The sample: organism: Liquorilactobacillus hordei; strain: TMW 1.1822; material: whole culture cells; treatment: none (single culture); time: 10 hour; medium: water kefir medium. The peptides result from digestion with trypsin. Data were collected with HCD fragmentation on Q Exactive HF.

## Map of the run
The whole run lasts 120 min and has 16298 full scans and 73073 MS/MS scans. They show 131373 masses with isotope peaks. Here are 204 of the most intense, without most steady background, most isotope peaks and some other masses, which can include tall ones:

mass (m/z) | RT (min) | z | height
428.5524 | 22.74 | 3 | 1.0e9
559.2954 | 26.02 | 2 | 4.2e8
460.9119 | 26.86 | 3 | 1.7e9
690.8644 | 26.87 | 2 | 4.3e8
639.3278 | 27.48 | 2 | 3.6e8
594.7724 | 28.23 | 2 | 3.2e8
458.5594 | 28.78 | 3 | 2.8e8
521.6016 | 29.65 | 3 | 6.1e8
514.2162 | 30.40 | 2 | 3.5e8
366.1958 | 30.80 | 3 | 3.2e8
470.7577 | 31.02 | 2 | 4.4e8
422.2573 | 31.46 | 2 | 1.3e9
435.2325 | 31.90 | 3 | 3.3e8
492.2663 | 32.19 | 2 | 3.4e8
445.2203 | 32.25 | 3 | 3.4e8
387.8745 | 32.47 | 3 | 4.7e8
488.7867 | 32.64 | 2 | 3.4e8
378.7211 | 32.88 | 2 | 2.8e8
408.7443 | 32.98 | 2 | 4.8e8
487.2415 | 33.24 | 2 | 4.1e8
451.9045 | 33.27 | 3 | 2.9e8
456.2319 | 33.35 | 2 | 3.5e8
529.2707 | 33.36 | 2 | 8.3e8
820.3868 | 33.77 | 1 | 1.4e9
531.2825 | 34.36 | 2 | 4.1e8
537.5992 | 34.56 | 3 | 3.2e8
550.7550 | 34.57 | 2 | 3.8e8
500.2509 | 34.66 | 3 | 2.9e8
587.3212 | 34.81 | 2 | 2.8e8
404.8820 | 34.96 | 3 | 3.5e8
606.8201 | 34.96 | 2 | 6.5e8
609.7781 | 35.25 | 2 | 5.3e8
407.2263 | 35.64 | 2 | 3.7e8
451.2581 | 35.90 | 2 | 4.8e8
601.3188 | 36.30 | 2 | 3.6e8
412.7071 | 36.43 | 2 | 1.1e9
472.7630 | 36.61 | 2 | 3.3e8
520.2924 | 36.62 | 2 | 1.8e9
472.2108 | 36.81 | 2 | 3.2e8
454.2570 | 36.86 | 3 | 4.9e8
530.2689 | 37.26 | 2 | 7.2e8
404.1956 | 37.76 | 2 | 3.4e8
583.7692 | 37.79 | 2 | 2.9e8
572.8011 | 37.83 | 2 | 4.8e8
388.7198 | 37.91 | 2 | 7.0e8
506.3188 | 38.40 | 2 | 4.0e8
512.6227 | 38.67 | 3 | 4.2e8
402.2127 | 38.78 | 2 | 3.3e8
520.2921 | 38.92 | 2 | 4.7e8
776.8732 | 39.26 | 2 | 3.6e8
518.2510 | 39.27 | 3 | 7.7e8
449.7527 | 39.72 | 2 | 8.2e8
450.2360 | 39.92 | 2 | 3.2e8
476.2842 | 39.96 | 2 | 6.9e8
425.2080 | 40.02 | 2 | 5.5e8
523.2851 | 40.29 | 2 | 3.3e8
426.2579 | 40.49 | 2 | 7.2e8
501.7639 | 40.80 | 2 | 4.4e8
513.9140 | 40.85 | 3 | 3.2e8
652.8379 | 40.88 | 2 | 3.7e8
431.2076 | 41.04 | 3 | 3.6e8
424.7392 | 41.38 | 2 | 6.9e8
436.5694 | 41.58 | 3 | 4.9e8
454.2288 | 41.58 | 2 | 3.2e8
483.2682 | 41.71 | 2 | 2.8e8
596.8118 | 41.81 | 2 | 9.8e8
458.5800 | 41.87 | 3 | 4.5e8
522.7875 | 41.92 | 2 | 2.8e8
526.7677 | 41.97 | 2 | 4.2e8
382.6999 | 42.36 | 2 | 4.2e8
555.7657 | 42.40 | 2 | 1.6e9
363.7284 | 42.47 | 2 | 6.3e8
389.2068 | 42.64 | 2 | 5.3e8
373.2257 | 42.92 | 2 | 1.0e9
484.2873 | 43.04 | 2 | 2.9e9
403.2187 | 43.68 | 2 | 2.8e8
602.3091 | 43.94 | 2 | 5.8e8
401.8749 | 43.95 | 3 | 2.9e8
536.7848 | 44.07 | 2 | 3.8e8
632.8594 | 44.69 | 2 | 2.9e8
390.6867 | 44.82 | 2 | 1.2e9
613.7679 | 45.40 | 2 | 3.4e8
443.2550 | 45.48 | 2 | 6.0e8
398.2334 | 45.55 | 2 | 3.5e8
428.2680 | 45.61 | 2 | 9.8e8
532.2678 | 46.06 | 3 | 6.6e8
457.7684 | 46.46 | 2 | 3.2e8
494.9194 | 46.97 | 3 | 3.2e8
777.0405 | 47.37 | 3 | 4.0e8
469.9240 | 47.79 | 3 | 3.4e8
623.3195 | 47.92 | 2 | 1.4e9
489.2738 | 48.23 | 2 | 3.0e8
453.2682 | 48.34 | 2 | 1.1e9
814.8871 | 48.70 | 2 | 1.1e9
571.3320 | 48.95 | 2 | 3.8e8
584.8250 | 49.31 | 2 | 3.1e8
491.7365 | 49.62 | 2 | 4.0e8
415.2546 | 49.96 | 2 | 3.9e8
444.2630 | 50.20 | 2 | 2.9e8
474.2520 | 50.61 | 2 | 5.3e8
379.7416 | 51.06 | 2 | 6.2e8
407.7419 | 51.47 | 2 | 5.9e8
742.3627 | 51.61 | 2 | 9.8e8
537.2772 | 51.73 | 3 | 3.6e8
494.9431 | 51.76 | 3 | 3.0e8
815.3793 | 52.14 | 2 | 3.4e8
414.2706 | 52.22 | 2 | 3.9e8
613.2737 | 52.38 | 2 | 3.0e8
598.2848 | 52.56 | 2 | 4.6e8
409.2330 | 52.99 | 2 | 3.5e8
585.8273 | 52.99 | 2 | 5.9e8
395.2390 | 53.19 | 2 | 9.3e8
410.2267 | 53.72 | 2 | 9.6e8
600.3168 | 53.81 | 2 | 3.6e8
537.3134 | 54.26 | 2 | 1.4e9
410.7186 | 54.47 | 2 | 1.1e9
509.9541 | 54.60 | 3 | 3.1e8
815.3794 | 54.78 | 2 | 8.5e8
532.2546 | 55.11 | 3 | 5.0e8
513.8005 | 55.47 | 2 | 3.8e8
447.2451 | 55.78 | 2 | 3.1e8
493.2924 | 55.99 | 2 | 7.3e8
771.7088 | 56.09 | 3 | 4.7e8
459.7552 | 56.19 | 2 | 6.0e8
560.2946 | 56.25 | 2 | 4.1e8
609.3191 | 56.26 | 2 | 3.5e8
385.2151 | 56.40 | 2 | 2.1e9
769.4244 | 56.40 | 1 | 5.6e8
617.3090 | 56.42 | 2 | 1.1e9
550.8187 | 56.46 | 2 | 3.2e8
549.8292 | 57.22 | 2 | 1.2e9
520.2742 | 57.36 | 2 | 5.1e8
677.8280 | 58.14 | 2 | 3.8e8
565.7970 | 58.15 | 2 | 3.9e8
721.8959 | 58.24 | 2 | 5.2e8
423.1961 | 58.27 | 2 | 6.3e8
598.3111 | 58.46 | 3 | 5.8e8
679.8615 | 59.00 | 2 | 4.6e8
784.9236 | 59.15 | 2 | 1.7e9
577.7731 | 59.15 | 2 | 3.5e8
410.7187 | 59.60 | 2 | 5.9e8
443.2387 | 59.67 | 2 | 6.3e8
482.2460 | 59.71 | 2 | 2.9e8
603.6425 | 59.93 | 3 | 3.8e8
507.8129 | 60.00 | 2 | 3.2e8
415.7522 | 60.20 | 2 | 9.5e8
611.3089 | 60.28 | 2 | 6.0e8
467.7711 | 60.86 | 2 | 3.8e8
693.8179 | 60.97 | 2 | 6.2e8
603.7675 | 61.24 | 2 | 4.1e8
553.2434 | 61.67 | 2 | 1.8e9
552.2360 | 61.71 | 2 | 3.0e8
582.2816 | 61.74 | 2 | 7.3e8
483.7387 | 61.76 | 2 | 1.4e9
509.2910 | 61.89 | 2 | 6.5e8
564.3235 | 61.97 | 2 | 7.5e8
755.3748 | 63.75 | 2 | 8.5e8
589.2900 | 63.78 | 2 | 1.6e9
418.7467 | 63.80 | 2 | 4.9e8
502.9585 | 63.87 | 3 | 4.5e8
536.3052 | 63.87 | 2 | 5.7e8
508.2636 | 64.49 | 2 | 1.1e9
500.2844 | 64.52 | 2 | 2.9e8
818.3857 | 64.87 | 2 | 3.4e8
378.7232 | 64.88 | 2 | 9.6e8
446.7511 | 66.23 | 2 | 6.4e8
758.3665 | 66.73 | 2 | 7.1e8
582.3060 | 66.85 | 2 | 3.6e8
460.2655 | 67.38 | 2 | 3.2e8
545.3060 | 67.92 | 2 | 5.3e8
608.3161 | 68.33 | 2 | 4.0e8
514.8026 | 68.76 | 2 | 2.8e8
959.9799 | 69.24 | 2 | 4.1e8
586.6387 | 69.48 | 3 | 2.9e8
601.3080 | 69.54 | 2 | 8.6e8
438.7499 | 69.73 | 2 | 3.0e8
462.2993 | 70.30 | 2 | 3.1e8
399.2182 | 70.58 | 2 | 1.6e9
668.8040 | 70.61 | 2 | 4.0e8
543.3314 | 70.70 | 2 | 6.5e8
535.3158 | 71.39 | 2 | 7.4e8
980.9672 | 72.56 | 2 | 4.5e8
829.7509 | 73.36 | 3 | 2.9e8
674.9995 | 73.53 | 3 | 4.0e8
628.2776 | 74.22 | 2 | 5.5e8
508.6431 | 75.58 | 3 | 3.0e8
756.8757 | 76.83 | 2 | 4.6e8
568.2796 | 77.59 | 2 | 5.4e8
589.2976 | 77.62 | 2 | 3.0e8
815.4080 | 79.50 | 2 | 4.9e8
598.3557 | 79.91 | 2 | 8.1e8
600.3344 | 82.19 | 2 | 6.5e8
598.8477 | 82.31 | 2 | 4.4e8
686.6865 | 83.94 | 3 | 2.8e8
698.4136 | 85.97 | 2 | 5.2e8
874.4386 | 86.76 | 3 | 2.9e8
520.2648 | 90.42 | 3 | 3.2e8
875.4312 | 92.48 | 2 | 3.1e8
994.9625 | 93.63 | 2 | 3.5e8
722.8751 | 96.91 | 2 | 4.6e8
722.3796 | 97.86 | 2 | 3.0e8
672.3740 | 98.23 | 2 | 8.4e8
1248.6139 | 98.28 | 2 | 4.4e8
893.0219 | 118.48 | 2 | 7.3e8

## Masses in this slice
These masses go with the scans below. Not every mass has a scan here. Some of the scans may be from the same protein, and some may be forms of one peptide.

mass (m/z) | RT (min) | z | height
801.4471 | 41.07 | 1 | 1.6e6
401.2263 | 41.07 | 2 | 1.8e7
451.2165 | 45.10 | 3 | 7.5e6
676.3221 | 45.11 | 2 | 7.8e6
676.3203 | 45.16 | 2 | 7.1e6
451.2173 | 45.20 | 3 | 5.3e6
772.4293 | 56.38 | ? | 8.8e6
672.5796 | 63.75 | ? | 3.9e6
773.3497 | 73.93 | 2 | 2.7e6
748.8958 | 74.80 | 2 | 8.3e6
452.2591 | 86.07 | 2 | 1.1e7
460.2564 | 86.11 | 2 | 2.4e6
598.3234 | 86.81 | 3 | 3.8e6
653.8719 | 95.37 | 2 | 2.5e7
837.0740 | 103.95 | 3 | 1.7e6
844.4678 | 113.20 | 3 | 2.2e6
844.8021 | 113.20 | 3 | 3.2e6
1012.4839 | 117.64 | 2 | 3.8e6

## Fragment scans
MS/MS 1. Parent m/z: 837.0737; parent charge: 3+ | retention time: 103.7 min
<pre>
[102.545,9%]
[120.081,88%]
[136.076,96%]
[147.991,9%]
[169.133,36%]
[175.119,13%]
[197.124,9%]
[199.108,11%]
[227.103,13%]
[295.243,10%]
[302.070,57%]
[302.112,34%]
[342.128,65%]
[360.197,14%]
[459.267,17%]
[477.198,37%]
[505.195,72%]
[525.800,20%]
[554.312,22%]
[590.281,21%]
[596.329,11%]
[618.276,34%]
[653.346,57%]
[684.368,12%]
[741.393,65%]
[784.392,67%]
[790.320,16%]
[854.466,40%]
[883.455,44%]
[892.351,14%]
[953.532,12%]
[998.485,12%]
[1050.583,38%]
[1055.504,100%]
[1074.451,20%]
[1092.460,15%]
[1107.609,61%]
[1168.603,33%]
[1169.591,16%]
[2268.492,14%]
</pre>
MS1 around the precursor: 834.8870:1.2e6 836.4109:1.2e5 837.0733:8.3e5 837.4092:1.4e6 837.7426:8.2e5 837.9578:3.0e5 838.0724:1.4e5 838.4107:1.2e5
Best candidate: YPDC(cam)QIDLSYFGPVIGTHLGEK (0.90)
From: Fatty acid-binding protein DegV (BSQ49_06210, A0A3Q8CKB1, Liquorilactobacillus hordei)
Fragment matches:
F immonium 120.081
Y immonium 136.076
y10²⁺ 525.800
y11²⁺ 554.312
y6 684.368
y7 741.393
y8 854.466
b7 892.351
y9 953.532
y10 1050.583
b9-H2O 1074.451
b9 1092.460
y11 1107.609

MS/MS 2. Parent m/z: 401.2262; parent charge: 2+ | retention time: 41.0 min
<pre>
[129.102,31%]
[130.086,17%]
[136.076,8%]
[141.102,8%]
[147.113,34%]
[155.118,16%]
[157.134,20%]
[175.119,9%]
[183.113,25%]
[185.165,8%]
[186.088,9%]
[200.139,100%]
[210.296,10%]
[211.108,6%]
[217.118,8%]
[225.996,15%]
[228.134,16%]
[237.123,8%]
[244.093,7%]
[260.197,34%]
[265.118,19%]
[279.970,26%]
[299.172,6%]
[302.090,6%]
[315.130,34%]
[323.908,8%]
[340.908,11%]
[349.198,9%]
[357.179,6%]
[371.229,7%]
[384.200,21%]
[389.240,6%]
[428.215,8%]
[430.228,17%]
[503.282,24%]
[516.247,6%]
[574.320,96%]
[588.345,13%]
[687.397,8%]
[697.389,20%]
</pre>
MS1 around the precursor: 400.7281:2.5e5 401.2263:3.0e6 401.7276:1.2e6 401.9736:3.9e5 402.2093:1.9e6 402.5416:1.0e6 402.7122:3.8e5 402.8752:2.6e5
Best candidate: NLANEIK (0.99)
From: Fatty acid-binding protein DegV (BSQ49_06210, A0A3Q8CKB1, Liquorilactobacillus hordei)
Fragment matches:
y1-H2O 129.102
y1-NH3 130.086
y1 147.113
internal AN 186.088
a2 200.139
b2-NH3 211.108
b2 228.134
internal NE 244.093
y2 260.197
b3 299.172
internal ANE 315.130
internal NEI 357.179
y3-H2O 371.229
y3 389.240
internal LANE 428.215
y4 503.282
y5 574.320
y6 687.397

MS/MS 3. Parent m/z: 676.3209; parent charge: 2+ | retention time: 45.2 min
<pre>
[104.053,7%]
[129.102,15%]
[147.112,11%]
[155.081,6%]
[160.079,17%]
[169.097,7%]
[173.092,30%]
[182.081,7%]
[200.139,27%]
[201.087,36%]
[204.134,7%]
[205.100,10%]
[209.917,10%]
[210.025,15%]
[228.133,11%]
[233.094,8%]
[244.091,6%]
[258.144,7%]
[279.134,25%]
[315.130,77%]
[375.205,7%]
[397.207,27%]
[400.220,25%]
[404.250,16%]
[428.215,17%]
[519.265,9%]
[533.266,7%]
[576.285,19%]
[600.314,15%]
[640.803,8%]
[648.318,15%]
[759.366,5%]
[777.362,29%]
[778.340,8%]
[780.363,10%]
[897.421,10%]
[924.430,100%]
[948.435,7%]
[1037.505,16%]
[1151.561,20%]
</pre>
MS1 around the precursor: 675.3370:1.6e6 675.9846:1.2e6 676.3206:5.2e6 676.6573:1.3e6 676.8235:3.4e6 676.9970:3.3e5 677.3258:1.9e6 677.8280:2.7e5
Best candidate: AENIFEEDKEK (0.99)
From: Fatty acid-binding protein DegV (BSQ49_06210, A0A3Q8CKB1, Liquorilactobacillus hordei)
Fragment matches:
y1-H2O 129.102
y1 147.112
a2 173.092
internal NI-CO 200.139
b2 201.087
internal NI 228.133
internal EN 244.091
y2-H2O 258.144
b3 315.130
internal NIF 375.205
a4 400.220
y3 404.250
b4 428.215
y8²⁺ 519.265
y9²⁺ 576.285
y10²⁺ 640.803
y5 648.318
y6 777.362
y7 924.430
y8 1037.505
y9 1151.561

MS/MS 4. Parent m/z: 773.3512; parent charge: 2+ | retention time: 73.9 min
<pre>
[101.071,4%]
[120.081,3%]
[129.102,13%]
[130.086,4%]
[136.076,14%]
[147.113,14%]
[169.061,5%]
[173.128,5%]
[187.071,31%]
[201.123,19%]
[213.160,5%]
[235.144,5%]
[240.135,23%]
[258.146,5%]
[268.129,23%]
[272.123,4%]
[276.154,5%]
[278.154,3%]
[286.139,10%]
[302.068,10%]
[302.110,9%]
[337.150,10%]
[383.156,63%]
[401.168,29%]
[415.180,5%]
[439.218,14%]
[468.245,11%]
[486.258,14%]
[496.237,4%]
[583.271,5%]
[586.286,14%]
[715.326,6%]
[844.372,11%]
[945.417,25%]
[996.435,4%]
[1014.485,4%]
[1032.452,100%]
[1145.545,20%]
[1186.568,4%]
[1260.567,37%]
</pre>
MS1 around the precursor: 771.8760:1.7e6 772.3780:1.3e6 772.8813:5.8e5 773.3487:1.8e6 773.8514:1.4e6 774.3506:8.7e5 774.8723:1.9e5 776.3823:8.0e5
Best candidate: EGVDISTEEFYEK (0.99)
From: Fatty acid-binding protein DegV (BSQ49_06210, A0A3Q8CKB1, Liquorilactobacillus hordei)
Fragment matches:
F immonium 120.081
y1-H2O 129.102
y1-NH3 130.086
Y immonium 136.076
y1 147.113
b2-H2O 169.061
internal IS-CO 173.128
b2 187.071
internal IS 201.123
a3 258.146
b3-H2O 268.129
internal GVD 272.123
y2 276.154
b3 286.139
b4-H2O 383.156
b4 401.168
y3 439.218
b5-H2O 496.237
b6-H2O 583.271
y4 586.286
y5 715.326
y6 844.372
y7 945.417
y8 1032.452
y9 1145.545
y10 1260.567

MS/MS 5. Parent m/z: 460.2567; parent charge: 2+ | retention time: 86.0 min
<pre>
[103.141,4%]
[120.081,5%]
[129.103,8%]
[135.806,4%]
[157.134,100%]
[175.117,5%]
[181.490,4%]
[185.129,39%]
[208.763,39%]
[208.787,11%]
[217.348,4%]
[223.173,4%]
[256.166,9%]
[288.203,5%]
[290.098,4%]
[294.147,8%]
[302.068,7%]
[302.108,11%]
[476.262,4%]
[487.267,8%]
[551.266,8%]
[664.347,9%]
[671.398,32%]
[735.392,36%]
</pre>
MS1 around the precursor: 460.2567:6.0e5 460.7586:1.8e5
Best candidate: AIALAWM(ox)K (0.99)
From: Fatty acid-binding protein DegV (BSQ49_06210, A0A3Q8CKB1, Liquorilactobacillus hordei)
Fragment matches:
y1-H2O 129.103
a2 157.134
b2 185.129
b3 256.166
y2 294.147
y4-CH4SO 487.267
y4 551.266
y5 664.347
y6 735.392

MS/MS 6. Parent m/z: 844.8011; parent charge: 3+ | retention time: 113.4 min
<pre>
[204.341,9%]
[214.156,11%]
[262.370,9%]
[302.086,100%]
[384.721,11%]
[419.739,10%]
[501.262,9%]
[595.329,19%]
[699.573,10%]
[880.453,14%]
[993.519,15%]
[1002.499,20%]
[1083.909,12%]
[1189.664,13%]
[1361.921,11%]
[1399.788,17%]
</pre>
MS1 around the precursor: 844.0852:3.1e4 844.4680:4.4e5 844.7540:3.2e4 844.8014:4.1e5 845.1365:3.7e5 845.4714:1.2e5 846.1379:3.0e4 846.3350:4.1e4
Best candidate: QIADNNIHIIPLPVIIDNEVYK at M+1 (0.55)
From: Fatty acid-binding protein DegV (BSQ49_06210, A0A3Q8CKB1, Liquorilactobacillus hordei), if the peptide is right
Fragment matches:
a2 214.156
b9-H2O²⁺ 501.262
y10²⁺ 595.329
y7 880.453
y8 993.519
b9-NH3 1002.499
y10 1189.664
y12 1399.788

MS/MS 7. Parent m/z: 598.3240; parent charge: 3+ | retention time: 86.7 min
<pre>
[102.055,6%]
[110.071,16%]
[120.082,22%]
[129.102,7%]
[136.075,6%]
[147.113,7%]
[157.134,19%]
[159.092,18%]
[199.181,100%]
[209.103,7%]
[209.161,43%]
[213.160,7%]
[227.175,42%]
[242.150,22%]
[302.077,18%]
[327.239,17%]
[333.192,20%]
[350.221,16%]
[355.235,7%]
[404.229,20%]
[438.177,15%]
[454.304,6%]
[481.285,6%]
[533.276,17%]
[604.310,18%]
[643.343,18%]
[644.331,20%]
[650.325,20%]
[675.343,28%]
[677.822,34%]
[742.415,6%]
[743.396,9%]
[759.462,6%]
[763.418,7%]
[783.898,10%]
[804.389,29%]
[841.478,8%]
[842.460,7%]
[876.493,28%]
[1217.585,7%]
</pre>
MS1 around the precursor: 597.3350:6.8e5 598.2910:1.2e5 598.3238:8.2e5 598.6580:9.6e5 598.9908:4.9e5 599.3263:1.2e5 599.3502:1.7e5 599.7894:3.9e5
Best candidate: LIVIHANDLEAAEAWK (0.99)
From: Fatty acid-binding protein DegV (BSQ49_06210, A0A3Q8CKB1, Liquorilactobacillus hordei)
Fragment matches:
E immonium 102.055
H immonium 110.071
y1-H2O 129.102
y1 147.113
W immonium 159.092
a2 199.181
internal HA 209.103
internal IV 213.160
b2 227.175
y2 333.192
internal VIH 350.221
y3 404.229
internal HAND 438.177
y4 533.276
y5 604.310
y6 675.343
y12²⁺ 677.822
y14²⁺ 783.898
y7 804.389
b8 876.493
y11 1217.585

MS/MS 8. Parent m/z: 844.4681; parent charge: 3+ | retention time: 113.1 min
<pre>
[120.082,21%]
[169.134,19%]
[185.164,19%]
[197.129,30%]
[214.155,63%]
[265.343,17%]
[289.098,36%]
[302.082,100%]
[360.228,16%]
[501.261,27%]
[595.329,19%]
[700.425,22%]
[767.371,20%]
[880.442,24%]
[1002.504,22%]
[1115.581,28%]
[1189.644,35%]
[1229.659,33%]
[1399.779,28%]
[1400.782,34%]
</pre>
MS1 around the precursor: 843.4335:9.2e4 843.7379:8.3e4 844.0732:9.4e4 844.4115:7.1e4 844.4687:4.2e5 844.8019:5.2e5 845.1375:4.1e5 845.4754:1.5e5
Best candidate: QIADNNIHIIPLPVIIDNEVYK (0.60)
From: Fatty acid-binding protein DegV (BSQ49_06210, A0A3Q8CKB1, Liquorilactobacillus hordei), if the peptide is right
Fragment matches:
internal PV-CO 169.134
internal PV 197.129
a2 214.155
b9-H2O²⁺ 501.261
y10²⁺ 595.329
y6 767.371
y7 880.442
b9-NH3 1002.504
b10-NH3 1115.581
y10 1189.644
b11 1229.659
y12 1399.779
y12 M+1 1400.782

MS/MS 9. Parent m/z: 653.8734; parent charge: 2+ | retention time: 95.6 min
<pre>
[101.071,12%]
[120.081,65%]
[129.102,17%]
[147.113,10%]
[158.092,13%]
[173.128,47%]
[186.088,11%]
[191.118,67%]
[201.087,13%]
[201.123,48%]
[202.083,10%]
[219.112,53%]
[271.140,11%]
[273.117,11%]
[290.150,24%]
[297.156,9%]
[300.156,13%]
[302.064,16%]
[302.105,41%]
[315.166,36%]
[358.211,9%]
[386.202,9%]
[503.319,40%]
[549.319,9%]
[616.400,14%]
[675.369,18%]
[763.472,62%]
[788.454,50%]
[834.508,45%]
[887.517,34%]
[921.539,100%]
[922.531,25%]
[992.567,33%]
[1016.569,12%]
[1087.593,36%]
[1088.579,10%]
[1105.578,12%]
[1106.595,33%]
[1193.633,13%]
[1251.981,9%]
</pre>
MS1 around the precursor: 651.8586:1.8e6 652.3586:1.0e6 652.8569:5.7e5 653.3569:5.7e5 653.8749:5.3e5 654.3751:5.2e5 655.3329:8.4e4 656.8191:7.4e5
Best candidate: LSNASAFIGSVLK (0.99)
From: Fatty acid-binding protein DegV (BSQ49_06210, A0A3Q8CKB1, Liquorilactobacillus hordei)
Fragment matches:
F immonium 120.081
y1-H2O 129.102
y1 147.113
internal NA-CO 158.092
a2 173.128
internal NA 186.088
b2 201.123
internal SN 202.083
internal SNA 273.117
b3-H2O 297.156
b3 315.166
b4 386.202
y5 503.319
y6 616.400
y7 763.472
y8 834.508
y9 921.539
y10 992.567
y12 1193.633
Looks chimeric with: AFAEVLNSLDVK/2 at m/z 653.36, with b2 219.112, b3 290.150, y6 675.369, y7 788.454, y8 887.517, y10 1087.593

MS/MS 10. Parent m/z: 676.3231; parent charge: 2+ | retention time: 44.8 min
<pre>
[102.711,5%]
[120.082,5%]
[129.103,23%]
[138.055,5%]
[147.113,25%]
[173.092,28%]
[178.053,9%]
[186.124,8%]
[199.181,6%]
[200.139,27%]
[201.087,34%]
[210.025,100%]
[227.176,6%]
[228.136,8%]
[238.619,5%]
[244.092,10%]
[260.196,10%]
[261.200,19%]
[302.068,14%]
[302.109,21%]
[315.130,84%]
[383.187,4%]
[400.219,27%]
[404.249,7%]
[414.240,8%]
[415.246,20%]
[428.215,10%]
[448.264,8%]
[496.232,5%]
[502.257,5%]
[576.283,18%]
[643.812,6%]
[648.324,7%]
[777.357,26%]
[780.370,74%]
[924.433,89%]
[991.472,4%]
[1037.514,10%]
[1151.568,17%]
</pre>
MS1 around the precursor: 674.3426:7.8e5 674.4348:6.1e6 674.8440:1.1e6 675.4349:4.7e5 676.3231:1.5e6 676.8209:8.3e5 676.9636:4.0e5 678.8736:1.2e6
Same precursor as scan 3 and at about the same time. Recurring here: that scan's y1, y3, y5, y6, y7, y8, y9 and y9²⁺.
Best candidate: AENIFEEDKEK (0.99)
From: Fatty acid-binding protein DegV (BSQ49_06210, A0A3Q8CKB1, Liquorilactobacillus hordei)
Fragment matches:
F immonium 120.082
y1-H2O 129.103
y1 147.113
a2 173.092
internal NI-CO 200.139
b2 201.087
internal NI 228.136
internal EN 244.092
b3 315.130
a4 400.219
y3 404.249
b4 428.215
y4-NH3 502.257
y9²⁺ 576.283
y5 648.324
y6 777.357
y7 924.433
y8 1037.514
y9 1151.568

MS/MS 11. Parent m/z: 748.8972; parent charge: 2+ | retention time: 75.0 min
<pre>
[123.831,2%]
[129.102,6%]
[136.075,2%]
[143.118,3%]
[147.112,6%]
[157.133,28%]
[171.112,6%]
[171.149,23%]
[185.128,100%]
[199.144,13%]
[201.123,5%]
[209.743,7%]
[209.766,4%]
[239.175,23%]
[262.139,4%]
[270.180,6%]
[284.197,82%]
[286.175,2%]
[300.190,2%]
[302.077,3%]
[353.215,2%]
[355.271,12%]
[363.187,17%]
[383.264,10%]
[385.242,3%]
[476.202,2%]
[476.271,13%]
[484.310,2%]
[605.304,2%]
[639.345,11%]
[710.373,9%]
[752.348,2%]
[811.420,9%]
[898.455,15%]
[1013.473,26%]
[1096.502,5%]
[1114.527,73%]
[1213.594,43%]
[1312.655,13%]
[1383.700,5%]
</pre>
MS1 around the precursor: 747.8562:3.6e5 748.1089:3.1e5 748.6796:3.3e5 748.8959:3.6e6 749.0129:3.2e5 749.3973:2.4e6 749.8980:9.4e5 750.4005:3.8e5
Best candidate: IAVVTDSTAYLTDK (0.99)
From: Fatty acid-binding protein DegV (BSQ49_06210, A0A3Q8CKB1, Liquorilactobacillus hordei)
Fragment matches:
y1-H2O 129.102
Y immonium 136.075
internal AV-CO 143.118
y1 147.112
a2 157.133
internal AV 171.112
internal VV-CO 171.149
b2 185.128
internal VV 199.144
internal VT 201.123
y2 262.139
internal AVV 270.180
b3 284.197
internal VVT 300.190
a4 355.271
y3 363.187
b4 383.264
y4 476.271
b5 484.310
y6 710.373
y7 811.420
y8 898.455
y9 1013.473
y10 1114.527
y11 1213.594
y12 1312.655
y13 1383.700

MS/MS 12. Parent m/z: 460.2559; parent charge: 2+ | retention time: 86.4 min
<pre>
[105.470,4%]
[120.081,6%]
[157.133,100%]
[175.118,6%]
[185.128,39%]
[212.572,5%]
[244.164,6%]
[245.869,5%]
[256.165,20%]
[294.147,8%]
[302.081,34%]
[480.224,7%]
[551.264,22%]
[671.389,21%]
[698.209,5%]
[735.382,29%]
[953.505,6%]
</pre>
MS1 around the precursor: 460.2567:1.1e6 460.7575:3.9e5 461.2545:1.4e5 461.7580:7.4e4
The same precursor as scan 5 and at about the same time. Recurring here: that scan's b2, b3, y2, y4 and y6.
Best candidate: AIALAWM(ox)K (0.99)
From: Fatty acid-binding protein DegV (BSQ49_06210, A0A3Q8CKB1, Liquorilactobacillus hordei)
Fragment matches:
a2 157.133
b2 185.128
b3 256.165
y2 294.147
y3 480.224
y4 551.264
y6-CH4SO 671.389
y6 735.382

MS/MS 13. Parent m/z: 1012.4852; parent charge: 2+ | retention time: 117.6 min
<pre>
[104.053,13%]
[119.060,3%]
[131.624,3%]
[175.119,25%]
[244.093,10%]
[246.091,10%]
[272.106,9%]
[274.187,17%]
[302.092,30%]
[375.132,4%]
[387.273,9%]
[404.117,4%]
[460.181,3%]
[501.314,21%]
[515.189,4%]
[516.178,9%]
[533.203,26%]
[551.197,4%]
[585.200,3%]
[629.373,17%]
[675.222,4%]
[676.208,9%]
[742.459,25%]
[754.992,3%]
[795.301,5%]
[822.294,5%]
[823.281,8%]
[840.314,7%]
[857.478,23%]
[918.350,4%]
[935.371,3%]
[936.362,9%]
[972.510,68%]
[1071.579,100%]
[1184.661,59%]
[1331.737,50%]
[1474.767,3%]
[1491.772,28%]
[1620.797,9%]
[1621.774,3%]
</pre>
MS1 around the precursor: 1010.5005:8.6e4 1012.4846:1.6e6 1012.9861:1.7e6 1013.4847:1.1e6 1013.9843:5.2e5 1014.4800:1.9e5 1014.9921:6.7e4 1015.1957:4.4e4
Best candidate: GTMNEC(cam)FIVDDLQNLVR (0.99)
From: Fatty acid-binding protein DegV (BSQ49_06210, A0A3Q8CKB1, Liquorilactobacillus hordei)
Fragment matches:
M immonium 104.053
y1 175.119
internal NE 244.093
internal MN 246.091
b3-H2O 272.106
y2 274.187
internal MNE 375.132
y3 387.273
y4 501.314
b5-H2O 515.189
b5-NH3 516.178
b5 533.203
y5 629.373
b6-H2O 675.222
b6-NH3 676.208
y6 742.459
b7-H2O 822.294
b7-NH3 823.281
b7 840.314
y7 857.478
b8-H2O 935.371
b8-NH3 936.362
y8 972.510
y9 1071.579
y10 1184.661
y11 1331.737
y12 1491.772
y13 1620.797

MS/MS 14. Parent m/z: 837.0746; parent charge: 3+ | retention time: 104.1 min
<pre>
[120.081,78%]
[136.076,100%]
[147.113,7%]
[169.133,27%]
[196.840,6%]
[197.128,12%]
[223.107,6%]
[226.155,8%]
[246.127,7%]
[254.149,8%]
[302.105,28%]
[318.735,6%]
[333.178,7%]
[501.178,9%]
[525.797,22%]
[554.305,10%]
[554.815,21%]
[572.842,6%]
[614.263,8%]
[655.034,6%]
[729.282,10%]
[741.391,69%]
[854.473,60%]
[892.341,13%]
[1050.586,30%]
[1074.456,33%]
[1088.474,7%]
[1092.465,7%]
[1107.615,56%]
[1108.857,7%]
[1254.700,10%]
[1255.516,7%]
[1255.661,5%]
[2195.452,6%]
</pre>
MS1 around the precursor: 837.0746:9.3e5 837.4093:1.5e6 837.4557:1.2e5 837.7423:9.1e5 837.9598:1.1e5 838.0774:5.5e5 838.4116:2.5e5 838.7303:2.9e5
Same precursor as scan 1 and at about the same time. Recurring here: that scan's b7, b9, y7, y8, y10, y10²⁺, y11 and y11²⁺.
Best candidate: YPDC(cam)QIDLSYFGPVIGTHLGEK (0.90)
From: Fatty acid-binding protein DegV (BSQ49_06210, A0A3Q8CKB1, Liquorilactobacillus hordei)
Fragment matches:
F immonium 120.081
Y immonium 136.076
y1 147.113
internal PV-CO 169.133
internal PV 197.128
internal GPV 254.149
y3 333.178
internal PDC(cam)Q 501.178
y10²⁺ 525.797
y11²⁺ 554.305
internal PDC(cam)QI 614.263
internal PDC(cam)QID 729.282
y7 741.391
y8 854.473
b7 892.341
y10 1050.586
b9-H2O 1074.456
b9 1092.465
y11 1107.615
y12 1254.700
b10 1255.516

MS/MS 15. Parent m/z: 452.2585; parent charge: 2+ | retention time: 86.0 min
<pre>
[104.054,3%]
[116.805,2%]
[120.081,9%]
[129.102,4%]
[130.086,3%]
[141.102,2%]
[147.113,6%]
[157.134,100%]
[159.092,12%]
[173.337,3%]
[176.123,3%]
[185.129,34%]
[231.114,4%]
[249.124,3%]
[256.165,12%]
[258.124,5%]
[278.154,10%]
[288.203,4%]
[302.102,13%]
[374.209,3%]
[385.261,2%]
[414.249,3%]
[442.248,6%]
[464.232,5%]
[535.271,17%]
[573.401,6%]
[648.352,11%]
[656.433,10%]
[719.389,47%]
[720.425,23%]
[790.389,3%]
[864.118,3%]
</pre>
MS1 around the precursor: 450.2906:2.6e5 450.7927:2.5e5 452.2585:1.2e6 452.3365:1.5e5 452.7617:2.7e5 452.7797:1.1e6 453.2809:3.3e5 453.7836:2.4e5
Relative to scan 12, the neutral mass is about 15.99 Da lighter. The peaks in common include that scan's b2 and b3. Moved by the same mass: that scan's y2 to 278.154, y3 to 464.232, y4 to 535.271, y6 to 719.389.
Best candidate: AIALAWMK (0.99)
From: Fatty acid-binding protein DegV (BSQ49_06210, A0A3Q8CKB1, Liquorilactobacillus hordei)
Fragment matches:
M immonium 104.054
y1-H2O 129.102
y1-NH3 130.086
y1 147.113
a2 157.134
W immonium 159.092
b2 185.129
b3 256.165
internal AW 258.124
y2 278.154
internal ALAW 442.248
y3 464.232
y4 535.271
y5 648.352
y6 719.389

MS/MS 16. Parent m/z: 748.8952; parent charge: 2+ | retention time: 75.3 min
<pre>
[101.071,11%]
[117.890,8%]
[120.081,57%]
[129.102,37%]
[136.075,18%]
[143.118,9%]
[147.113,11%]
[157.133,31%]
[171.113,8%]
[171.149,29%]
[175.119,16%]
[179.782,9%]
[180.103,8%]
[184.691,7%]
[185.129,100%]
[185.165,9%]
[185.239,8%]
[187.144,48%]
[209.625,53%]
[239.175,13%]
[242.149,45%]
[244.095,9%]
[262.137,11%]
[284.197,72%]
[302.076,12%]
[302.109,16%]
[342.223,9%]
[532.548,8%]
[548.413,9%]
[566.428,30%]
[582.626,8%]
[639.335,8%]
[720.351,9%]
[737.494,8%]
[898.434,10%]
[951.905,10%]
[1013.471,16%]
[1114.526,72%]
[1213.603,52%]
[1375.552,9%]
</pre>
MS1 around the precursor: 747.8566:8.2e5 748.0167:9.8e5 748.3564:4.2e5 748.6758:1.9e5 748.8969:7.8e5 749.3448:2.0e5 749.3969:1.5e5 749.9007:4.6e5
Same precursor as scan 11 and at about the same time. The peaks in common include that scan's b2, b3, y1, y2, y9, y10 and y11.
Best candidate: IAVVTDSTAYLTDK (0.99)
From: Fatty acid-binding protein DegV (BSQ49_06210, A0A3Q8CKB1, Liquorilactobacillus hordei)
Fragment matches:
y1-H2O 129.102
Y immonium 136.075
internal AV-CO 143.118
y1 147.113
a2 157.133
internal AV 171.113
b2 185.129
y2 262.137
b3 284.197
y5 639.335
y9 1013.471
y10 1114.526
y11 1213.603

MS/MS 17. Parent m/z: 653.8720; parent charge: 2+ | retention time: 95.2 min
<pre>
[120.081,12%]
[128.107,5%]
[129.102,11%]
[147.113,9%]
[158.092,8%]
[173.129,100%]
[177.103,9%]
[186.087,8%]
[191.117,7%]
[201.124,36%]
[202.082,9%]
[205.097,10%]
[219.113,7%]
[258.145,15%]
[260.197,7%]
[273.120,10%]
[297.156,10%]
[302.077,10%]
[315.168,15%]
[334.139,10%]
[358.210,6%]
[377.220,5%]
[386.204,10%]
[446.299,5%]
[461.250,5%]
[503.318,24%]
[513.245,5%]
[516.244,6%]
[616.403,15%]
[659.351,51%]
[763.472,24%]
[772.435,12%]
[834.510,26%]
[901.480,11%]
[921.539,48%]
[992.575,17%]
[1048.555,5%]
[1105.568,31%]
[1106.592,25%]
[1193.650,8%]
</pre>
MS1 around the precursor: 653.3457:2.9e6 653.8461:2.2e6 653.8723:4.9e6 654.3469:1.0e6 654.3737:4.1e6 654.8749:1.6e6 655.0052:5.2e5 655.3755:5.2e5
Same precursor as scan 9 and at about the same time. The peaks in common include that scan's y1, y5, y6, y7, y8, y9, y10 and y12.
Best candidate: LSNASAFIGSVLK (0.99)
From: Fatty acid-binding protein DegV (BSQ49_06210, A0A3Q8CKB1, Liquorilactobacillus hordei)
Fragment matches:
F immonium 120.081
y1-H2O 129.102
y1 147.113
internal NA-CO 158.092
a2 173.129
internal NA 186.087
internal AF-CO 191.117
b2 201.124
internal SN 202.082
internal AF 219.113
internal IGS 258.145
y2 260.197
internal SNA 273.120
b3-H2O 297.156
b3 315.168
a4 358.210
b4 386.204
y4 446.299
y5 503.318
y6 616.403
y7 763.472
y8 834.510
y9 921.539
y10 992.575
y12 1193.650

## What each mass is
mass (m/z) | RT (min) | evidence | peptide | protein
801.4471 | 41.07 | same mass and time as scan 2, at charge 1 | NLANEIK | Fatty acid-binding protein DegV (A0A3Q8CKB1)
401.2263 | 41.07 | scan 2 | NLANEIK | Fatty acid-binding protein DegV (A0A3Q8CKB1)
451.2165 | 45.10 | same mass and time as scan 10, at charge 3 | AENIFEEDKEK | Fatty acid-binding protein DegV (A0A3Q8CKB1)
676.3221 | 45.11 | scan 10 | AENIFEEDKEK | Fatty acid-binding protein DegV (A0A3Q8CKB1)
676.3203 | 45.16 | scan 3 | AENIFEEDKEK | Fatty acid-binding protein DegV (A0A3Q8CKB1)
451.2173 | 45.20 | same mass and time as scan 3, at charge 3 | AENIFEEDKEK | Fatty acid-binding protein DegV (A0A3Q8CKB1)
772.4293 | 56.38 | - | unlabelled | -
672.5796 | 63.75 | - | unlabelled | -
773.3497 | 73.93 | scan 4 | EGVDISTEEFYEK | Fatty acid-binding protein DegV (A0A3Q8CKB1)
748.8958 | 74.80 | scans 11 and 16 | IAVVTDSTAYLTDK | Fatty acid-binding protein DegV (A0A3Q8CKB1)
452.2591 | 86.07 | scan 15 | AIALAWMK | Fatty acid-binding protein DegV (A0A3Q8CKB1)
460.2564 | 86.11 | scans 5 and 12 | AIALAWM(ox)K | Fatty acid-binding protein DegV (A0A3Q8CKB1)
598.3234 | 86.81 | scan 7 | LIVIHANDLEAAEAWK | Fatty acid-binding protein DegV (A0A3Q8CKB1)
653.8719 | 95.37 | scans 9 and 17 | LSNASAFIGSVLK | Fatty acid-binding protein DegV (A0A3Q8CKB1)
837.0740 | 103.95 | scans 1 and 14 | YPDC(cam)QIDLSYFGPVIGTHLGEK | Fatty acid-binding protein DegV (A0A3Q8CKB1)
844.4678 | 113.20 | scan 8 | QIADNNIHIIPLPVIIDNEVYK (uncertain) | Fatty acid-binding protein DegV (A0A3Q8CKB1), if the peptide is right
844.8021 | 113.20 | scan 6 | QIADNNIHIIPLPVIIDNEVYK at M+1 (uncertain) | Fatty acid-binding protein DegV (A0A3Q8CKB1), if the peptide is right
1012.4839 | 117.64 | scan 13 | GTMNEC(cam)FIVDDLQNLVR | Fatty acid-binding protein DegV (A0A3Q8CKB1)

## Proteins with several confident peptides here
- Scans 1, 2, 3, 4, 5, 7, 9, 10, 11, 12, 13, 14, 15, 16 and 17: 9 peptides of Fatty acid-binding protein DegV (BSQ49_06210, A0A3Q8CKB1, Liquorilactobacillus hordei). These scans cover residues 3-16, 39-51, 102-108, 153-169, 173-185, 215-225, 232-247 and 254-283 of its 287 residues. Scans 6 and 8 may belong here too.